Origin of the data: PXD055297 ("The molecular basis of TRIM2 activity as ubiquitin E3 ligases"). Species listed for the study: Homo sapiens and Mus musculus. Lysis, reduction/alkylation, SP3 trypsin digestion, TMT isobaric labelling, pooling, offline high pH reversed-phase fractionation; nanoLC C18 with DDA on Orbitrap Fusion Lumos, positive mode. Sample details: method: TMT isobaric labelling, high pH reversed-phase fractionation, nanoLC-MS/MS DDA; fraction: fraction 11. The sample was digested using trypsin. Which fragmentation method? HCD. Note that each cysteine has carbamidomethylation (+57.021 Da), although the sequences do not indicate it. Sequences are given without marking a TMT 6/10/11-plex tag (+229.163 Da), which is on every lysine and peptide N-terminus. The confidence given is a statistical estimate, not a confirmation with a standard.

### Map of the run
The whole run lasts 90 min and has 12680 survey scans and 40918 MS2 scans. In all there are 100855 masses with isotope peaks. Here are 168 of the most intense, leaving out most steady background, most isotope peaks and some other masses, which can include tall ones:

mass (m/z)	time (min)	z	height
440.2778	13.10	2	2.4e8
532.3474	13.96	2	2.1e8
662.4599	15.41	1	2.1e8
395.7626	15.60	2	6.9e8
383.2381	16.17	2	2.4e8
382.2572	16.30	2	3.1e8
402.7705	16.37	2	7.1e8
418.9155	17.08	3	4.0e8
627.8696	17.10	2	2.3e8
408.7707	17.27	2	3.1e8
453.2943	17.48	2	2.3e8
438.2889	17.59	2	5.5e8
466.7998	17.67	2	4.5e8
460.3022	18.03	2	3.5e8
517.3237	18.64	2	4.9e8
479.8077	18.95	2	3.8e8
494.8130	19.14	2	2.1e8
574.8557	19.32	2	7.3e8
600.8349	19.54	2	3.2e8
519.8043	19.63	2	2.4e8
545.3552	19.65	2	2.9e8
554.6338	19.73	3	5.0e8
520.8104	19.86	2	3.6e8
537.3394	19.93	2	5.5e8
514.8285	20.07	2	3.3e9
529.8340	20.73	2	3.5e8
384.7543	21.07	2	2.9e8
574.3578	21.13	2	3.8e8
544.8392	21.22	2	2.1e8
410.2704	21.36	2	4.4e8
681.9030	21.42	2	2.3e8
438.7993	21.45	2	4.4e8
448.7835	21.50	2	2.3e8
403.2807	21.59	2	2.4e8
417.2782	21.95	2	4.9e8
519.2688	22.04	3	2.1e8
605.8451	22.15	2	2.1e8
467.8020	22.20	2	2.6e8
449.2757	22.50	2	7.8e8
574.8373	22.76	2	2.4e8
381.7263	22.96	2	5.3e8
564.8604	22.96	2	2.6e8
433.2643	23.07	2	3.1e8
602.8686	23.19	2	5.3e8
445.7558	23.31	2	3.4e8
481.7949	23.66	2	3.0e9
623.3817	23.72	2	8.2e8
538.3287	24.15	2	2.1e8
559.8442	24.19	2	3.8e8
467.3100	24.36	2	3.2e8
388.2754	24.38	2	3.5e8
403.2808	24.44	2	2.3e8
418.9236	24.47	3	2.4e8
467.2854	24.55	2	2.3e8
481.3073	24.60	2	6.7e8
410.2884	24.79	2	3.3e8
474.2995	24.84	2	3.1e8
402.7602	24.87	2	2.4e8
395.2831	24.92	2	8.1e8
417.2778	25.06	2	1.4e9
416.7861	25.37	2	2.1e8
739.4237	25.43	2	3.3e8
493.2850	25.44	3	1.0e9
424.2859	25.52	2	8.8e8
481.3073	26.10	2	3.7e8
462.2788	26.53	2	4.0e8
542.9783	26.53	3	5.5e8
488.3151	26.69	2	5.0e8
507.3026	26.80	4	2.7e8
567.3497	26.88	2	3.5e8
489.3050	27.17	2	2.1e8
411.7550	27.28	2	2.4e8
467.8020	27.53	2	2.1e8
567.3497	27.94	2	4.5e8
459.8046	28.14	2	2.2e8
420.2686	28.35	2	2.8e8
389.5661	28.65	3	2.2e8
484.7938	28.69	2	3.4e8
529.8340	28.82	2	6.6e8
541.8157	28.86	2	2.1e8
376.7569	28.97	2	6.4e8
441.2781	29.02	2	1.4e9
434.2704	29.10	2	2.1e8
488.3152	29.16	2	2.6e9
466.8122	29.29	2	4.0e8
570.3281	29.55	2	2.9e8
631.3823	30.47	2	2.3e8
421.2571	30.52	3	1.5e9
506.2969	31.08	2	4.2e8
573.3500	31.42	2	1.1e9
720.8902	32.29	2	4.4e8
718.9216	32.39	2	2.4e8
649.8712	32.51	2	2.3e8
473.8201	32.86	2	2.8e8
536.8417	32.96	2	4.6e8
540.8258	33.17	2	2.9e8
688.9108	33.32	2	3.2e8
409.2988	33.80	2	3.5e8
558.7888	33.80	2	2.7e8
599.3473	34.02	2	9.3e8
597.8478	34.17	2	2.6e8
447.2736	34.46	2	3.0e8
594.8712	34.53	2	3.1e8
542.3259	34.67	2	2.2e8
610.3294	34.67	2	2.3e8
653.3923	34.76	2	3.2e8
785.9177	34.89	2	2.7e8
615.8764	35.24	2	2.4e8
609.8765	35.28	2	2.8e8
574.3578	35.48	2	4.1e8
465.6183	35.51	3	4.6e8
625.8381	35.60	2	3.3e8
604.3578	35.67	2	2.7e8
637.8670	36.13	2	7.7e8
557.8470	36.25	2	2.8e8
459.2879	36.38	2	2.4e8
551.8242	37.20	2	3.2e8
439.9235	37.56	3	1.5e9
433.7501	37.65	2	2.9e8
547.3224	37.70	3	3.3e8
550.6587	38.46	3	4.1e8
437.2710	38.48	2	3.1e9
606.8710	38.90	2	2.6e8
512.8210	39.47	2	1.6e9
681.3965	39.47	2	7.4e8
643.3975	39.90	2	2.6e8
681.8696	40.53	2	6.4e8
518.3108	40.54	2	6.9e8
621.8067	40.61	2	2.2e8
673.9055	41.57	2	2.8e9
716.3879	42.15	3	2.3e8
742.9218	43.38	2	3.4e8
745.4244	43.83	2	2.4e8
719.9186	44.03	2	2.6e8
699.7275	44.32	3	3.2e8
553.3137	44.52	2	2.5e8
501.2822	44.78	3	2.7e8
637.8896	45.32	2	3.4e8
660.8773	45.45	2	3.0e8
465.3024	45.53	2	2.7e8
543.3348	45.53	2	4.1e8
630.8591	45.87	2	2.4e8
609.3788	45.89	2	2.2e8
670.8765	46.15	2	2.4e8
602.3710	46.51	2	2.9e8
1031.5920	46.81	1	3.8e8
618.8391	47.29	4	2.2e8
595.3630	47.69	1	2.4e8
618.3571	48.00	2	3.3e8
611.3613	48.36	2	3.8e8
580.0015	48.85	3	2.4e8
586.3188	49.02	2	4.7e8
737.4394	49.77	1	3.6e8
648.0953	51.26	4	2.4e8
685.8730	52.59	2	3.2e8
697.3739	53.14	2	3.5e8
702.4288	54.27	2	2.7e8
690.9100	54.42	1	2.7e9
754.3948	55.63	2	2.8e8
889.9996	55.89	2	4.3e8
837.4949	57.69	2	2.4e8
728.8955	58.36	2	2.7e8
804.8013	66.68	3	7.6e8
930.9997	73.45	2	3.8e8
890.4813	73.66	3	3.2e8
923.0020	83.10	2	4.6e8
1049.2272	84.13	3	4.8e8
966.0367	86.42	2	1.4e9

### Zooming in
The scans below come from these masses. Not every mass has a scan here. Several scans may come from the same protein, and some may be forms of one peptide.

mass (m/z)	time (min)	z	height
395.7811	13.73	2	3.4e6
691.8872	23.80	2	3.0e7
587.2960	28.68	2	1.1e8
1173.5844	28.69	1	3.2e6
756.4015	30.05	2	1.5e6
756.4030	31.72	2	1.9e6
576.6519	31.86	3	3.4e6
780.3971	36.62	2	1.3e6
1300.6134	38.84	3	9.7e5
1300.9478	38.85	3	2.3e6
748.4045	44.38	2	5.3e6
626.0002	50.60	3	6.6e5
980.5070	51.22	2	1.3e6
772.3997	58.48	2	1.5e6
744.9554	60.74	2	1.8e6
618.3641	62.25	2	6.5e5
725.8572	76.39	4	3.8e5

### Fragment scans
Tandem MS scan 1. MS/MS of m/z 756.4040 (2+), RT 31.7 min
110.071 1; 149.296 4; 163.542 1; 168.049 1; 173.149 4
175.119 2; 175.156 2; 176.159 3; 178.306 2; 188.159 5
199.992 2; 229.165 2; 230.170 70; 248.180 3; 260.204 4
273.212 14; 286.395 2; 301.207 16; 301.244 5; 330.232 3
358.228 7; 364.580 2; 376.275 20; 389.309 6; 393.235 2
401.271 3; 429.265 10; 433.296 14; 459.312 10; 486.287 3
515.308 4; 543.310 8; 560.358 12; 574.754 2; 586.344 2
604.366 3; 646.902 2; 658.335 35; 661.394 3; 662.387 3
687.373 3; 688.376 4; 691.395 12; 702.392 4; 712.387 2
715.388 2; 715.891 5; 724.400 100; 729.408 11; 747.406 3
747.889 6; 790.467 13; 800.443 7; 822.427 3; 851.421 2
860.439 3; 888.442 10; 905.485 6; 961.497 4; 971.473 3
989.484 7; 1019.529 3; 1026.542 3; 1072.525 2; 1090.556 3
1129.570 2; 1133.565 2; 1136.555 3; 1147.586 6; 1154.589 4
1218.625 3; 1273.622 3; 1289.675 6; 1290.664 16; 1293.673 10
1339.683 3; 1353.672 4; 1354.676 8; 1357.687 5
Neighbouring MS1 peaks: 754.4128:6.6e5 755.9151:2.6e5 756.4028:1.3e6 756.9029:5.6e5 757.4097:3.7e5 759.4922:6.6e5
Assignment: AQNDVMTM[Oxidation]K (98%)
Source protein: B-cell receptor-associated protein 29 (Bcap29, Q61334)
Explained peaks:
mz,ion
724.400,precursor-CH4SO²⁺
230.170,tag ion
658.335,b4
376.275,y1
301.207,b1
273.212,a1
790.467,y5-CH4SO
691.395,y4-CH4SO
560.358,y3-CH4SO
459.312,y2-CH4SO
888.442,b6
429.265,b2
543.310,b3
989.484,b7
747.889,precursor-NH3²⁺
961.497,a7
515.308,a3
401.271,a2
971.473,b7-H2O
1072.525,b8-CH4SO

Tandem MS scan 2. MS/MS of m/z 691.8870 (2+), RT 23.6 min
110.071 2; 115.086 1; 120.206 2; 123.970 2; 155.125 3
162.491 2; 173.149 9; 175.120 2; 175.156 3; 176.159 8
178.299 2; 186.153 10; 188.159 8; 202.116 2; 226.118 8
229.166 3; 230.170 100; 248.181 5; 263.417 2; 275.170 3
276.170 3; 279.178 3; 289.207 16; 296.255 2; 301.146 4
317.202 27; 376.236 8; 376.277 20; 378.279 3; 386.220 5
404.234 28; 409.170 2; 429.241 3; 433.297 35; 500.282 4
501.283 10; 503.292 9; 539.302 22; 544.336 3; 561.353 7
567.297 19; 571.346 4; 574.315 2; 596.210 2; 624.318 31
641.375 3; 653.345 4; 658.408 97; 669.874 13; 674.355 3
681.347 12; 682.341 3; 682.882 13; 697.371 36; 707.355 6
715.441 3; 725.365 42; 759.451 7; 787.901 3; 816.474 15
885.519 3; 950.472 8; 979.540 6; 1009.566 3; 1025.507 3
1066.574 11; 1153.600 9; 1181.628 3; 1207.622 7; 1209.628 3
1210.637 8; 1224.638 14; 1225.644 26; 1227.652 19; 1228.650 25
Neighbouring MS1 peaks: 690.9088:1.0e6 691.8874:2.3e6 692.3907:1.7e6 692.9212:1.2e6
Assignment: SSYGTPQGK (99%)
Source protein: Interleukin enhancer-binding factor 3 (Ilf3, Q9Z1X4)
Explained peaks:
mz,ion
230.170,tag ion
658.408,y4
725.365,b5
697.371,a5
433.297,y2
624.318,b4
404.234,b2
317.202,b1
539.302,a3
376.277,y1
567.297,b3
289.207,a1
816.474,y6
682.882,precursor-H2O²⁺
1066.574,y8
950.472,b7
226.118,PQ internal
376.236,a2
561.353,y3
759.451,y5
707.355,b5-H2O
979.540,y7
386.220,b2-H2O
641.375,y4-NH3
409.170,SYGT internal

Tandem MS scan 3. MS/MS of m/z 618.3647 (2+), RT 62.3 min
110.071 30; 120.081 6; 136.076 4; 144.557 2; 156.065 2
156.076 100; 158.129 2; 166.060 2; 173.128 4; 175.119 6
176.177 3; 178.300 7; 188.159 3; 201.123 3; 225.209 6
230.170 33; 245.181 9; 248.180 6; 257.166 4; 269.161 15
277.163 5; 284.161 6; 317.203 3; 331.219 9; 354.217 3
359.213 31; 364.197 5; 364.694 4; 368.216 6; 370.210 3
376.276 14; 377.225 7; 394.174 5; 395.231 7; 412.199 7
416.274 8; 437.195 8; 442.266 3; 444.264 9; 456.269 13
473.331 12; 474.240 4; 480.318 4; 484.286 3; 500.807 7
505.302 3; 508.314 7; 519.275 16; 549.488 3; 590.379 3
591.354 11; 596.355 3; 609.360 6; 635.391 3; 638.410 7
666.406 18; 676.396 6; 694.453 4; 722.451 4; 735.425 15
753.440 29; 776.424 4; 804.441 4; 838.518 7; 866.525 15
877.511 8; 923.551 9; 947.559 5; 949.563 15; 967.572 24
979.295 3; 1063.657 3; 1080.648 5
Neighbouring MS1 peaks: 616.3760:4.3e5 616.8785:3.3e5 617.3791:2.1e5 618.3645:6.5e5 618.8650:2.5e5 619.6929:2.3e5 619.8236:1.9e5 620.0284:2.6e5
Assignment: EPPLSLTIH (99%)
Source protein: Interleukin enhancer-binding factor 3 (Ilf3, Q9Z1X4)
Explained peaks:
mz,ion
156.076,y1
230.170,tag ion
359.213,b1
110.071,imm(H)
753.440,b5
967.572,b7
666.406,b4
866.525,b6
949.563,b7-H2O
269.161,y2
735.425,b5-H2O
456.269,b2
331.219,a1
877.511,y8
638.410,a4
395.231,PPLS internal
508.314,PPLSL internal
609.360,precursor-H2O²⁺
1080.648,b8
173.128,LS-CO internal
370.210,y3
201.123,LS internal

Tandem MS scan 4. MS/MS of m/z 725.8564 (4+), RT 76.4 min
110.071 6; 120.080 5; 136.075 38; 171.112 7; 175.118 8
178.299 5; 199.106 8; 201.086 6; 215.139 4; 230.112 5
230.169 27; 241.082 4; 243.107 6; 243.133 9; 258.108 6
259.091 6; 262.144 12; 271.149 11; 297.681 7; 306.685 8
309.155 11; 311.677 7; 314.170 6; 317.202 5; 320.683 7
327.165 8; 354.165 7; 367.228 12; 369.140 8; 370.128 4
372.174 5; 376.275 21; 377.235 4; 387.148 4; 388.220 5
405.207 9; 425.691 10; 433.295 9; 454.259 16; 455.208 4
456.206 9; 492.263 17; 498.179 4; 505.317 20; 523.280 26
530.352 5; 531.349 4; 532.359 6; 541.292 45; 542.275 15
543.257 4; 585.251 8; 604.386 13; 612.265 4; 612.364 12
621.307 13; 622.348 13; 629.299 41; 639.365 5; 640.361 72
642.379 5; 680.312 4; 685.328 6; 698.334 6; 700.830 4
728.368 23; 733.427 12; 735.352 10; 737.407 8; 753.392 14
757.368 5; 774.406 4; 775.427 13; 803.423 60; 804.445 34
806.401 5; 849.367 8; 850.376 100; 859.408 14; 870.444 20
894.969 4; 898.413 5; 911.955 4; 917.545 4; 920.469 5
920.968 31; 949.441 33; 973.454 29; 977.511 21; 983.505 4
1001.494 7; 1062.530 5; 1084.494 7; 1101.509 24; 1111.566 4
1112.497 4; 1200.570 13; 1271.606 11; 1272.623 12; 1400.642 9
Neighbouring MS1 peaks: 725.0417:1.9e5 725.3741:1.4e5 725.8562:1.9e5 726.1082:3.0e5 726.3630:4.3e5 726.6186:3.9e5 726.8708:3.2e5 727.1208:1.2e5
Assignment: HSSVYPTQEELEAVQNMVSHTER (99%)
Source protein: Interleukin enhancer-binding factor 3 (Ilf3, Q9Z1X4)
Explained peaks:
mz,ion
640.361,b4
803.423,b5
541.292,b3
629.299,y5
136.075,imm(Y)
973.454,y8
230.169,tag ion
523.280,b3-H2O
1101.509,y9
728.368,y6
492.263,b7-H2O²⁺
454.259,b2
859.408,y7
621.307,b9-NH3²⁺
775.427,a5
622.348,b4-H2O
1200.570,y10
262.144,b3-H2O²⁺
612.364,a4
367.228,b1
1271.606,y11
271.149,b3²⁺
309.155,PTQ-H2O internal
405.207,y3
243.133,EL internal
1400.642,y12
456.206,PTQE internal
327.165,PTQ internal
175.118,y1
585.251,PTQEE internal
199.106,PT internal
369.140,QEE-H2O internal
311.677,b4-H2O²⁺
171.112,AV internal
354.165,EEL-H2O internal
320.683,b4²⁺
1084.494,y9-NH3
259.091,EE internal
258.108,QE internal
314.170,LEA internal
201.086,EA internal
698.334,PTQEEL internal
110.071,imm(H)
685.328,b10-H2O²⁺
243.107,QN internal
372.174,EEL internal
806.401,b12-H2O²⁺
757.368,y13²⁺
230.112,TQ internal
241.082,EE-H2O internal
387.148,QEE internal
700.830,y12²⁺
612.265,y5-NH3
215.139,EL-CO internal
983.505,b7-H2O
1111.566,b8-H2O
455.208,MVSH internal

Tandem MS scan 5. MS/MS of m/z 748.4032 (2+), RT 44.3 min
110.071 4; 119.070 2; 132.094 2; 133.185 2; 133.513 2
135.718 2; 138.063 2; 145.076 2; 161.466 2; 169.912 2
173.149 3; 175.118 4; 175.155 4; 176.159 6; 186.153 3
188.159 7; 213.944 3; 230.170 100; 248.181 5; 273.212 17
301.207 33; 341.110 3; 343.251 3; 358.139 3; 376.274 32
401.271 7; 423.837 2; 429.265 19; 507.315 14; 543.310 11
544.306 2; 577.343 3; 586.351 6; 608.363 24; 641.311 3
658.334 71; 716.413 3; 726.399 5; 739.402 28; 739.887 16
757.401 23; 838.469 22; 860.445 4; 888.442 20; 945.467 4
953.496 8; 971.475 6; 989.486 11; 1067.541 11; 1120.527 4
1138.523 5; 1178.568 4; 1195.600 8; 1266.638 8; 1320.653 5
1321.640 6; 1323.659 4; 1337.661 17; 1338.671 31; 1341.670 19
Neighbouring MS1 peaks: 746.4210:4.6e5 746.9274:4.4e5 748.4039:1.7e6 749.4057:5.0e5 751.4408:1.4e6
Relative to scan 1, the neutral mass is about 16.00 Da lighter. The peaks in common include scan 1's b1, b2, b3, b4, b6, b7 and y1.
Assignment: AQNDVMTMK (99%)
Source protein: B-cell receptor-associated protein 29 (Bcap29, Q61334)
Explained peaks:
mz,ion
230.170,tag ion
658.334,b4
301.207,b1
376.274,y1
739.402,y4
608.363,y3
757.401,b5
838.469,y5
888.442,b6
429.265,b2
273.212,a1
739.887,precursor-NH3²⁺
507.315,y2
1067.541,y7
543.310,b3
989.486,b7
953.496,y6
1195.600,y8
401.271,a2
971.475,b7-H2O
860.445,a6
1120.527,b8
1178.568,y8-NH3
641.311,b4-NH3

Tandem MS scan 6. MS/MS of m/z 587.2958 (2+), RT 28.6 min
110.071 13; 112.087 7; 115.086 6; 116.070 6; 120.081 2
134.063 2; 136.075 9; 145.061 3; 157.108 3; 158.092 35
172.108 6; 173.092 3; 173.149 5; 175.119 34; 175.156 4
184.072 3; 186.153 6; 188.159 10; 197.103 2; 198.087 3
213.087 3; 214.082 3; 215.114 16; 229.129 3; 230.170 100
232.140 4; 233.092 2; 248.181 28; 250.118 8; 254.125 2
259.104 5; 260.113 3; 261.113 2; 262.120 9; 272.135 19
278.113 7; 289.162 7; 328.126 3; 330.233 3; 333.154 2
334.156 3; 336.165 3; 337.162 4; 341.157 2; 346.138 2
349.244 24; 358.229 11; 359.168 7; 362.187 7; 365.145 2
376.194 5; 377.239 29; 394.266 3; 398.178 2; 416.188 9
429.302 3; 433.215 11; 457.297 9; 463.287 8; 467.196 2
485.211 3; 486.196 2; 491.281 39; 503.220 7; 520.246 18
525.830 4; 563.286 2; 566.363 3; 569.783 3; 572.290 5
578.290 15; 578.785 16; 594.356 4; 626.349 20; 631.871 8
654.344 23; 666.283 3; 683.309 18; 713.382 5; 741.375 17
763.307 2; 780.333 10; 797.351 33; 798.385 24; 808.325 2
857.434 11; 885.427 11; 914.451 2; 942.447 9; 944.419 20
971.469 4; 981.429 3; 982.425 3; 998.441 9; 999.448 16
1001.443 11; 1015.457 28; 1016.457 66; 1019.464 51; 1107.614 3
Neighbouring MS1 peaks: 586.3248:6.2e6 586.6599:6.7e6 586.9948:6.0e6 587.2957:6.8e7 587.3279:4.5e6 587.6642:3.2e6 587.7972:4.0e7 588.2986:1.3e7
Assignment: FNYSGSGGR (99%)
Source protein: Interleukin enhancer-binding factor 3 (Ilf3, Q9Z1X4)
Explained peaks:
mz,ion
230.170,tag ion
491.281,b2
158.092,y1-NH3
175.119,y1
797.351,y8
377.239,b1
349.244,a1
654.344,b3
626.349,a3
272.135,y3-NH3
520.246,y6
683.309,y7
741.375,b4
578.785,precursor-NH3²⁺
215.114,y2-NH3
578.290,precursor-H2O²⁺
885.427,b6
857.434,a6
433.215,y5
780.333,y8-NH3
136.075,imm(Y)
942.447,b7
416.188,y5-NH3
463.287,a2
250.118,NY-CO internal
112.087,imm(R-NH3)
278.113,NY internal
359.168,y4-NH3
503.220,y6-NH3
289.162,y3
713.382,a4
376.194,y4
259.104,GSGG internal
232.140,y2
666.283,y7-NH3
145.061,SG internal
157.108,y1-H2O
914.451,a7
120.081,imm(F)
365.145,NYS internal
333.154,y7-H2O²⁺

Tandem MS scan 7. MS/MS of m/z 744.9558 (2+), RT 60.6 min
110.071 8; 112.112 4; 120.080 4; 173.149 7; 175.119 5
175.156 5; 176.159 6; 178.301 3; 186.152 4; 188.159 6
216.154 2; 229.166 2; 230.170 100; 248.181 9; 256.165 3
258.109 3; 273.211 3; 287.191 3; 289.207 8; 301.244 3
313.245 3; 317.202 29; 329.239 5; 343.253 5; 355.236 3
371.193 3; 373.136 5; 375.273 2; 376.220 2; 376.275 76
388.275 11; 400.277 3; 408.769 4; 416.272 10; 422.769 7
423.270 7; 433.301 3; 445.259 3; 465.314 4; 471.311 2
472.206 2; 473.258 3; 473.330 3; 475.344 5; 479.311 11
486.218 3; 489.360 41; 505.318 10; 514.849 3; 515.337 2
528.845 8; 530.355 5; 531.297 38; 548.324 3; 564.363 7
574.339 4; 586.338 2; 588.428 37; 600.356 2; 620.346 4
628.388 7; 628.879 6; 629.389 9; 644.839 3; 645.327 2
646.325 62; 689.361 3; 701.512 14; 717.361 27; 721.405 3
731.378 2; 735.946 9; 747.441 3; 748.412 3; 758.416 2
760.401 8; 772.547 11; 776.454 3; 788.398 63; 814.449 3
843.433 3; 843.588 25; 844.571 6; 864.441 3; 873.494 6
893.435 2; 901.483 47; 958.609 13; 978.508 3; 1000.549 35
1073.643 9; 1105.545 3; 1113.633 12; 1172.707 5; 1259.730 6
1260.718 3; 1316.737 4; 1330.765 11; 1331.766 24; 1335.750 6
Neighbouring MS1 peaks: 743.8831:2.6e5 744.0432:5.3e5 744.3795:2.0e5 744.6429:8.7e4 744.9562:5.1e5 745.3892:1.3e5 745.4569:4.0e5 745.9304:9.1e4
Assignment: SVDDAAIVIK (99%)
Source protein: Interleukin enhancer-binding factor 3 (Ilf3, Q9Z1X4)
Explained peaks:
mz,ion
230.170,tag ion
376.275,y1
788.398,b6
646.325,b4
901.483,b7
489.360,y2
531.297,b3
588.428,y3
1000.549,b8
317.202,b1
717.361,b5
843.588,y6
701.512,y4
958.609,y7
1113.633,b9
772.547,y5
388.275,a2
416.272,b2
735.946,precursor-H2O²⁺
1073.643,y8
289.207,a1
760.401,a6
1172.707,y9
373.136,DDAA internal
256.165,AAI internal
258.109,DAA internal
355.236,AAIV internal
371.193,DAAI internal

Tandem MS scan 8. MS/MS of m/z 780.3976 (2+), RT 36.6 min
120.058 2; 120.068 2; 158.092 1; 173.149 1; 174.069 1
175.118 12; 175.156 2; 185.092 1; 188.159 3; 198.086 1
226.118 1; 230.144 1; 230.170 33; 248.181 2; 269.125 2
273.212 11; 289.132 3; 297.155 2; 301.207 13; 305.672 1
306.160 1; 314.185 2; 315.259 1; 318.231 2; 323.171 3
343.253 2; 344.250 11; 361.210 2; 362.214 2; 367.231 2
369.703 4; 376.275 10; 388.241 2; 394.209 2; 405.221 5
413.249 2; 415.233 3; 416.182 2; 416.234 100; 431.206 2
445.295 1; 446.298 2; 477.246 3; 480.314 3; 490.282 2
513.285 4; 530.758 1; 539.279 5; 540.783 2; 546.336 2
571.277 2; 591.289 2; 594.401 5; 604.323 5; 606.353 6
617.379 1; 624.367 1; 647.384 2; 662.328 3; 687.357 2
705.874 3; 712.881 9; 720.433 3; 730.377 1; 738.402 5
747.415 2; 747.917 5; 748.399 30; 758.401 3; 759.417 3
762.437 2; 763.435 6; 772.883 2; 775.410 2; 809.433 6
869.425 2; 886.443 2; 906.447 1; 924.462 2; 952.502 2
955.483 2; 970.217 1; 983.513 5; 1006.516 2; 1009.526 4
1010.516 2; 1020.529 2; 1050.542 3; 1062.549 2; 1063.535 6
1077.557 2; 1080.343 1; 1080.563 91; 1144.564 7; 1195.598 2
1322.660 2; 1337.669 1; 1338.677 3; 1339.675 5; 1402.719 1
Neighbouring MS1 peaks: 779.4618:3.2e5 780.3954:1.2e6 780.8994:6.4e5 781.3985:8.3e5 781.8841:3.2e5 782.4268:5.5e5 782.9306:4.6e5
Assignment: ADPPQAM[Oxidation]NALMR (99%)
Source protein: Interleukin enhancer-binding factor 3 (Ilf3, Q9Z1X4)
Explained peaks:
mz,ion
416.234,b2
1080.563,y10-CH4SO
230.170,tag ion
748.399,precursor-CH4SO²⁺
301.207,b1
175.118,y1
273.212,a1
1144.564,y10
809.433,b6
983.513,y9-CH4SO
738.402,b5
604.323,y5
513.285,b3
289.132,y2-NH3
323.171,PPQ internal
758.401,y7-CH4SO
388.241,a2
1006.516,b8-CH4SO
490.282,y4
394.209,PPQA internal
297.155,PQA internal
1077.557,b9-CH4SO
687.357,y6-CH4SO
158.092,y1-NH3
306.160,y2

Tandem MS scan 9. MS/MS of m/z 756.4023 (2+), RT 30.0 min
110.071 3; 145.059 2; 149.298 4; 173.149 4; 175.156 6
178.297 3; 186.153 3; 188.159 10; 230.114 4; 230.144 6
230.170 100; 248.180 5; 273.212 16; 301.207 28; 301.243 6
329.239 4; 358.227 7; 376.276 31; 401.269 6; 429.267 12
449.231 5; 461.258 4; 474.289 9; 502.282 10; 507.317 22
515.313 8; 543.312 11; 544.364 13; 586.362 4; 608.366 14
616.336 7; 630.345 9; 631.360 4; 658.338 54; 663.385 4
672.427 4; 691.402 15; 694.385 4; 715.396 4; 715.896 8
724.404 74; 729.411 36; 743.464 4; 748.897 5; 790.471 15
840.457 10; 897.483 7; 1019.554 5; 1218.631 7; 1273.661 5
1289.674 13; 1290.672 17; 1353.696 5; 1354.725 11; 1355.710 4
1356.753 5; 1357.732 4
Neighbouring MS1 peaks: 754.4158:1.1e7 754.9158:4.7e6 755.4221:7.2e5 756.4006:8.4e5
The same precursor as scan 1, but 2 min earlier. A modification may sit on another residue here, which would move the fragments between the two sites. Recurring here: that scan's b1, b2, b3, b4 and y1.
Assignment: AQNDVM[Oxidation]TMK (99%)
Source protein: B-cell receptor-associated protein 29 (Bcap29, Q61334)
Explained peaks:
mz,ion
230.170,tag ion
724.404,precursor-CH4SO²⁺
658.338,b4
376.276,y1
301.207,b1
507.317,y2
273.212,a1
790.471,y5-CH4SO
691.402,y4-CH4SO
608.366,y3
429.267,b2
543.312,b3
630.345,a4
515.313,a3
401.269,a2

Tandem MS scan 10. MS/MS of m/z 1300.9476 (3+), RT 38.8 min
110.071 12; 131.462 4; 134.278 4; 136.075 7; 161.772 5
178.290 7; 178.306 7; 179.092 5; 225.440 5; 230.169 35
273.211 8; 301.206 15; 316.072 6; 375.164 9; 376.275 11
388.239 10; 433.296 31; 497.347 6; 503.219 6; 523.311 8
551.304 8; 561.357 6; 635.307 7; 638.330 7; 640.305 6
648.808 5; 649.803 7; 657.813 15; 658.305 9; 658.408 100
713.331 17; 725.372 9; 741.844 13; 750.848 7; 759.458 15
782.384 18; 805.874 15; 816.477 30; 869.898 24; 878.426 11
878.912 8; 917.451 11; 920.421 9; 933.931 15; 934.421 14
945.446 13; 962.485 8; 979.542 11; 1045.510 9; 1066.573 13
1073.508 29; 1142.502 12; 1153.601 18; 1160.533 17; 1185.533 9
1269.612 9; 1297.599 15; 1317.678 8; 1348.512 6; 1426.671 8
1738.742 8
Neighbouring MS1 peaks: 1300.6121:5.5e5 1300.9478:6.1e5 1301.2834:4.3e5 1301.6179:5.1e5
Assignment: ASYSSGYQSHQGQQQPYNQSQYSSYGTPQGK with an M+1 precursor (85%); alternatively ASYSSGYQSHQGQQQPYN[Deamidated]QSQYSSYGTPQGK (10%)
The 1 Da shift has two readings: isotope or deamidation.
Source protein: Interleukin enhancer-binding factor 3 (Ilf3, Q9Z1X4)
Explained peaks for the leading candidate:
mz,ion
658.408,y4
230.169,tag ion
433.296,y2
816.477,y6
1073.508,b8
869.898,b14²⁺
1153.601,y9
782.384,b6
713.331,b11²⁺
1160.533,b9
805.874,b13²⁺
301.206,b1
1297.599,b10
933.931,b15²⁺
759.458,y5
1066.573,y8
741.844,b12²⁺
945.446,b7
110.071,imm(H)
917.451,a7
376.275,y1
878.426,y14-H2O²⁺
979.542,y7
388.239,b2
375.164,PYN internal
725.372,b5
1045.510,a8
1269.612,a10
551.304,b3
273.211,a1
878.912,y14-NH3²⁺
523.311,a3
638.330,b4
136.075,imm(Y)
640.305,b10-H2O²⁺
561.357,y3

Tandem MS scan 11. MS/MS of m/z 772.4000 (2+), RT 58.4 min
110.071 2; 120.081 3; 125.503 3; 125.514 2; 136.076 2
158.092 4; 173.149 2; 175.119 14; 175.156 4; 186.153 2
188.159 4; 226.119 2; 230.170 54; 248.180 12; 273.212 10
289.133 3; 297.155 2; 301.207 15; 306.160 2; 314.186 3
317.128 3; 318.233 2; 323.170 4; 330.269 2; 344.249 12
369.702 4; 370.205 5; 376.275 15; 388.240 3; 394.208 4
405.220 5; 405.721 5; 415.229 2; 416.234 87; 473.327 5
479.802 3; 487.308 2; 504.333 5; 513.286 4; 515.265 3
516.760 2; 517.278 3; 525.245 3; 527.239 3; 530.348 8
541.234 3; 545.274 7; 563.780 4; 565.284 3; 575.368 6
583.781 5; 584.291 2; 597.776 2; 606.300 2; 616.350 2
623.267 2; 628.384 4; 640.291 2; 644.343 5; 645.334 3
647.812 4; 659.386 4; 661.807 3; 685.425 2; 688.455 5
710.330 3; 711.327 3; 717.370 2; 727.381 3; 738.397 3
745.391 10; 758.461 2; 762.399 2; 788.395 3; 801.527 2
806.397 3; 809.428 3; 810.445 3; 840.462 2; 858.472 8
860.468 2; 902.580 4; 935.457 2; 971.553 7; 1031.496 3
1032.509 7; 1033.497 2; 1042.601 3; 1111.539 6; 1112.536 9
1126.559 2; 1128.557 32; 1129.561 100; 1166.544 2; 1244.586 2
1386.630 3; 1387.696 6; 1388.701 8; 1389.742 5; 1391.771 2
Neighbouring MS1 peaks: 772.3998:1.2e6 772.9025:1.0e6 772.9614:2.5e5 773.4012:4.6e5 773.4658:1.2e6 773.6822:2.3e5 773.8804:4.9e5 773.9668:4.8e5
Relative to scan 8, the neutral mass is about 16.00 Da lighter. Shared peaks include scan 8's b1, b2, b3, b5, b6, y1 and y2. Shifted by that mass: scan 8's y10 to 1128.557.
Assignment: ADPPQAMNALMR (99%)
Source protein: Interleukin enhancer-binding factor 3 (Ilf3, Q9Z1X4)
Explained peaks:
mz,ion
416.234,b2
230.170,tag ion
1128.557,y10
301.207,b1
175.119,y1
273.212,a1
1111.539,y10-NH3
394.208,PPQA internal
513.286,b3
323.170,PPQ internal
158.092,y1-NH3
289.133,y2-NH3
738.397,b5
809.428,b6
525.245,PPQAM internal
317.128,AMN internal
806.397,y7
388.240,a2
297.155,PQA internal
306.160,y2

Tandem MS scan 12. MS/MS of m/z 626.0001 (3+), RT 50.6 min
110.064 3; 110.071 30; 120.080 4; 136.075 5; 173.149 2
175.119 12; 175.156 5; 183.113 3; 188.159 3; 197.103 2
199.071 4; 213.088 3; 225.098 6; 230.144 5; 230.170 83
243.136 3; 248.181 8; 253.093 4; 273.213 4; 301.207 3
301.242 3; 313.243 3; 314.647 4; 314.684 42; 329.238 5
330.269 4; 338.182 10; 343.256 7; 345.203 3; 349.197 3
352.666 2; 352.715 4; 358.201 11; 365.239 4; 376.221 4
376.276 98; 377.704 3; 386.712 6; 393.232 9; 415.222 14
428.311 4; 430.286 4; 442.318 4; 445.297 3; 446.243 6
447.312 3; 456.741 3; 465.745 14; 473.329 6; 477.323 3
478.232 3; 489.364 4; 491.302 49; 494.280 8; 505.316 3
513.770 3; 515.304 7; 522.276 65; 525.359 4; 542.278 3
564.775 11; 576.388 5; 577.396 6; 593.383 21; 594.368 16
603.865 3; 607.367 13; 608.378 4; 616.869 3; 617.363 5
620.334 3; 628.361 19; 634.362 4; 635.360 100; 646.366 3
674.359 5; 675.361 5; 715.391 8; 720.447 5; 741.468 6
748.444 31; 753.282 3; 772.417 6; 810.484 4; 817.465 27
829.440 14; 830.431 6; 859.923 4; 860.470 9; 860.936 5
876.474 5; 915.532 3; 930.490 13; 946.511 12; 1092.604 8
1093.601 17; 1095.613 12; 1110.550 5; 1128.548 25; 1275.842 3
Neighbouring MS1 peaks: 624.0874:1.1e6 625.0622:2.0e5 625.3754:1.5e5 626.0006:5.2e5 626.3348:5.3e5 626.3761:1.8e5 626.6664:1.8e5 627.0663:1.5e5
Assignment: YELIS[Dehydrated]ETGGSHDK (85%); alternatively none of these (15%)
Source protein: Interleukin enhancer-binding factor 3 (Ilf3, Q9Z1X4) (or a close relative)
Explained peaks:
mz,ion
635.360,b3
376.276,y1
230.170,tag ion
522.276,b2
491.302,y2
314.684,y3²⁺
748.444,b4
110.071,imm(H)
817.465,b5
1128.548,y9
628.361,y3
829.440,y6
415.222,y6²⁺
465.745,y7²⁺
607.367,a3
930.490,y7
946.511,b6
564.775,y9²⁺
358.201,y4²⁺
393.232,b1
494.280,a2
715.391,y4
386.712,y5²⁺
225.098,SH internal
772.417,y5
720.447,a4
136.075,imm(Y)
365.239,a1
253.093,HD internal
199.071,S[Dehydrated]E internal
243.136,EL internal
349.197,y4-H2O²⁺
183.113,IS[Dehydrated] internal
377.704,y5-H2O²⁺
456.741,y7-H2O²⁺
197.103,SH-CO internal

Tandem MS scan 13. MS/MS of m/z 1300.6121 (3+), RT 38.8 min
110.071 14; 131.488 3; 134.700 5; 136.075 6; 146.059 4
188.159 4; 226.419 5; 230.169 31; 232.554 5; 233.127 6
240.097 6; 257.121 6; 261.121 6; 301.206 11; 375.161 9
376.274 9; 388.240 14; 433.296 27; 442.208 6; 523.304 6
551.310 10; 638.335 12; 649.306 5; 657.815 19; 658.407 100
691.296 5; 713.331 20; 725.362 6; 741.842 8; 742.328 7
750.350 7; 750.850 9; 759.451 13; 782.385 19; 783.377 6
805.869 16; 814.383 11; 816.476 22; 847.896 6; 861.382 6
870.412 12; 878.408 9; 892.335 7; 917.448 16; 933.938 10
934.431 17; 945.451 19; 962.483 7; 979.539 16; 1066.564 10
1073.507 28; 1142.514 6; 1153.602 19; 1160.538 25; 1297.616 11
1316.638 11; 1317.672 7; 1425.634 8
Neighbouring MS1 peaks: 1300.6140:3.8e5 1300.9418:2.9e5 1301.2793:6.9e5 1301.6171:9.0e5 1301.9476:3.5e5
Relative to scan 2, this peptide measures about 2517.06 Da heavier. The peaks in common include scan 2's y1, y2, y4, y5, y6, y7 and y8.
Assignment: ASYSSGYQSHQGQQQPYNQSQYSSYGTPQGK (99%)
Source protein: Interleukin enhancer-binding factor 3 (Ilf3, Q9Z1X4)
Explained peaks:
mz,ion
658.407,y4
230.169,tag ion
1073.507,b8
433.296,y2
1160.538,b9
816.476,y6
713.331,b11²⁺
782.385,b6
1153.602,y9
945.451,b7
934.431,b15²⁺ 13C
917.448,a7
979.539,y7
805.869,b13²⁺
388.240,b2
110.071,imm(H)
759.451,y5
638.335,b4
301.206,b1
933.938,b15²⁺
1066.564,y8
376.274,y1
741.842,b12²⁺
861.382,b14-NH3²⁺
523.304,a3
1142.514,b9-H2O
136.075,imm(Y)
233.127,PY-CO internal
261.121,PY internal
725.362,b5
257.121,QQ internal
649.306,b10²⁺

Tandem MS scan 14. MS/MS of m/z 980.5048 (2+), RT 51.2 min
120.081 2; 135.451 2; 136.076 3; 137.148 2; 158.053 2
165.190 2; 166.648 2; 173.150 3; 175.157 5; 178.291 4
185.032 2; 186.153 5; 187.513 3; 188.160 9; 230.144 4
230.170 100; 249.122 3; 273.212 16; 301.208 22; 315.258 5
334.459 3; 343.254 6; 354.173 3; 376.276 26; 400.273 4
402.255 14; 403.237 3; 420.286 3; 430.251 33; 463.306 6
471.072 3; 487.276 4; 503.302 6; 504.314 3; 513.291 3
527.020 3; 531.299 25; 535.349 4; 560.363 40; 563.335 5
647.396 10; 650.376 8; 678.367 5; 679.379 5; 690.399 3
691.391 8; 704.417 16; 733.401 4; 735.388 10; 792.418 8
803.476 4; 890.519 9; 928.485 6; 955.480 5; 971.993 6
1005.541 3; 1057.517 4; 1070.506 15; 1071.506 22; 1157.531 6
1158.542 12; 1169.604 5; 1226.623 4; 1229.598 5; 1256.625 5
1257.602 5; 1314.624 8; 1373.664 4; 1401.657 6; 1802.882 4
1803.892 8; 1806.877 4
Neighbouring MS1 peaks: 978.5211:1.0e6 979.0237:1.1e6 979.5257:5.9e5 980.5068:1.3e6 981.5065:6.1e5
Assignment: AETFGGYDSVGSPSK (99%)
Source protein: Rho guanine nucleotide exchange factor 18 (Arhgef18, Q6P9R4)
Explained peaks:
mz,ion
230.170,tag ion
560.363,y3
430.251,b2
376.276,y1
531.299,b3
301.208,b1
704.417,y5
273.212,a1
1070.506,b8
402.255,a2
647.396,y4
735.388,b5
890.519,y7
792.418,b6
650.376,a4
503.302,a3
1157.531,b9
463.306,y2
971.993,precursor-NH3²⁺
678.367,b4
955.480,b7
803.476,y6
1005.541,y8
249.122,TF internal
513.291,b3-H2O
136.076,imm(Y)
120.081,imm(F)

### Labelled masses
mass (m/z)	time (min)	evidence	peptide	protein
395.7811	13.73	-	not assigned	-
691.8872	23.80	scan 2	SSYGTPQGK	Ilf3
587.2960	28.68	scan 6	FNYSGSGGR	Ilf3
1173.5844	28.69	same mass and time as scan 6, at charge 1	FNYSGSGGR	Ilf3
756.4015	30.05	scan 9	AQNDVM[Oxidation]TMK	Bcap29
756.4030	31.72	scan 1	AQNDVMTM[Oxidation]K	Bcap29
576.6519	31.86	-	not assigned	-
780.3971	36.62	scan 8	ADPPQAM[Oxidation]NALMR	Ilf3
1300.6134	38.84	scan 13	ASYSSGYQSHQGQQQPYNQSQYSSYGTPQGK	Ilf3
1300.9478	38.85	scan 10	ASYSSGYQSHQGQQQPYNQSQYSSYGTPQGK with an M+1 precursor	Ilf3
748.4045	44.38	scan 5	AQNDVMTMK	Bcap29
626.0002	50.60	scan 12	YELIS[Dehydrated]ETGGSHDK	Ilf3 (or a close relative)
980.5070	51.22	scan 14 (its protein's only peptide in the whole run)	AETFGGYDSVGSPSK	Arhgef18 (rests on one peptide)
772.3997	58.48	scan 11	ADPPQAMNALMR	Ilf3
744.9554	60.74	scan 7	SVDDAAIVIK	Ilf3
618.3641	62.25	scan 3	EPPLSLTIH	Ilf3
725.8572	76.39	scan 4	HSSVYPTQEELEAVQNMVSHTER	Ilf3

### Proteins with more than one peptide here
- Scans 2, 3, 4, 6, 7, 8, 10, 11, 12 and 13: 8 peptides of Interleukin enhancer-binding factor 3 (Ilf3, Q9Z1X4). These scans cover residues 18-40, 149-158, 162-170, 397-408, 541-553, 744-774 and 809-817 of its 898 residues. 1 of the peptides could also come from a close relative.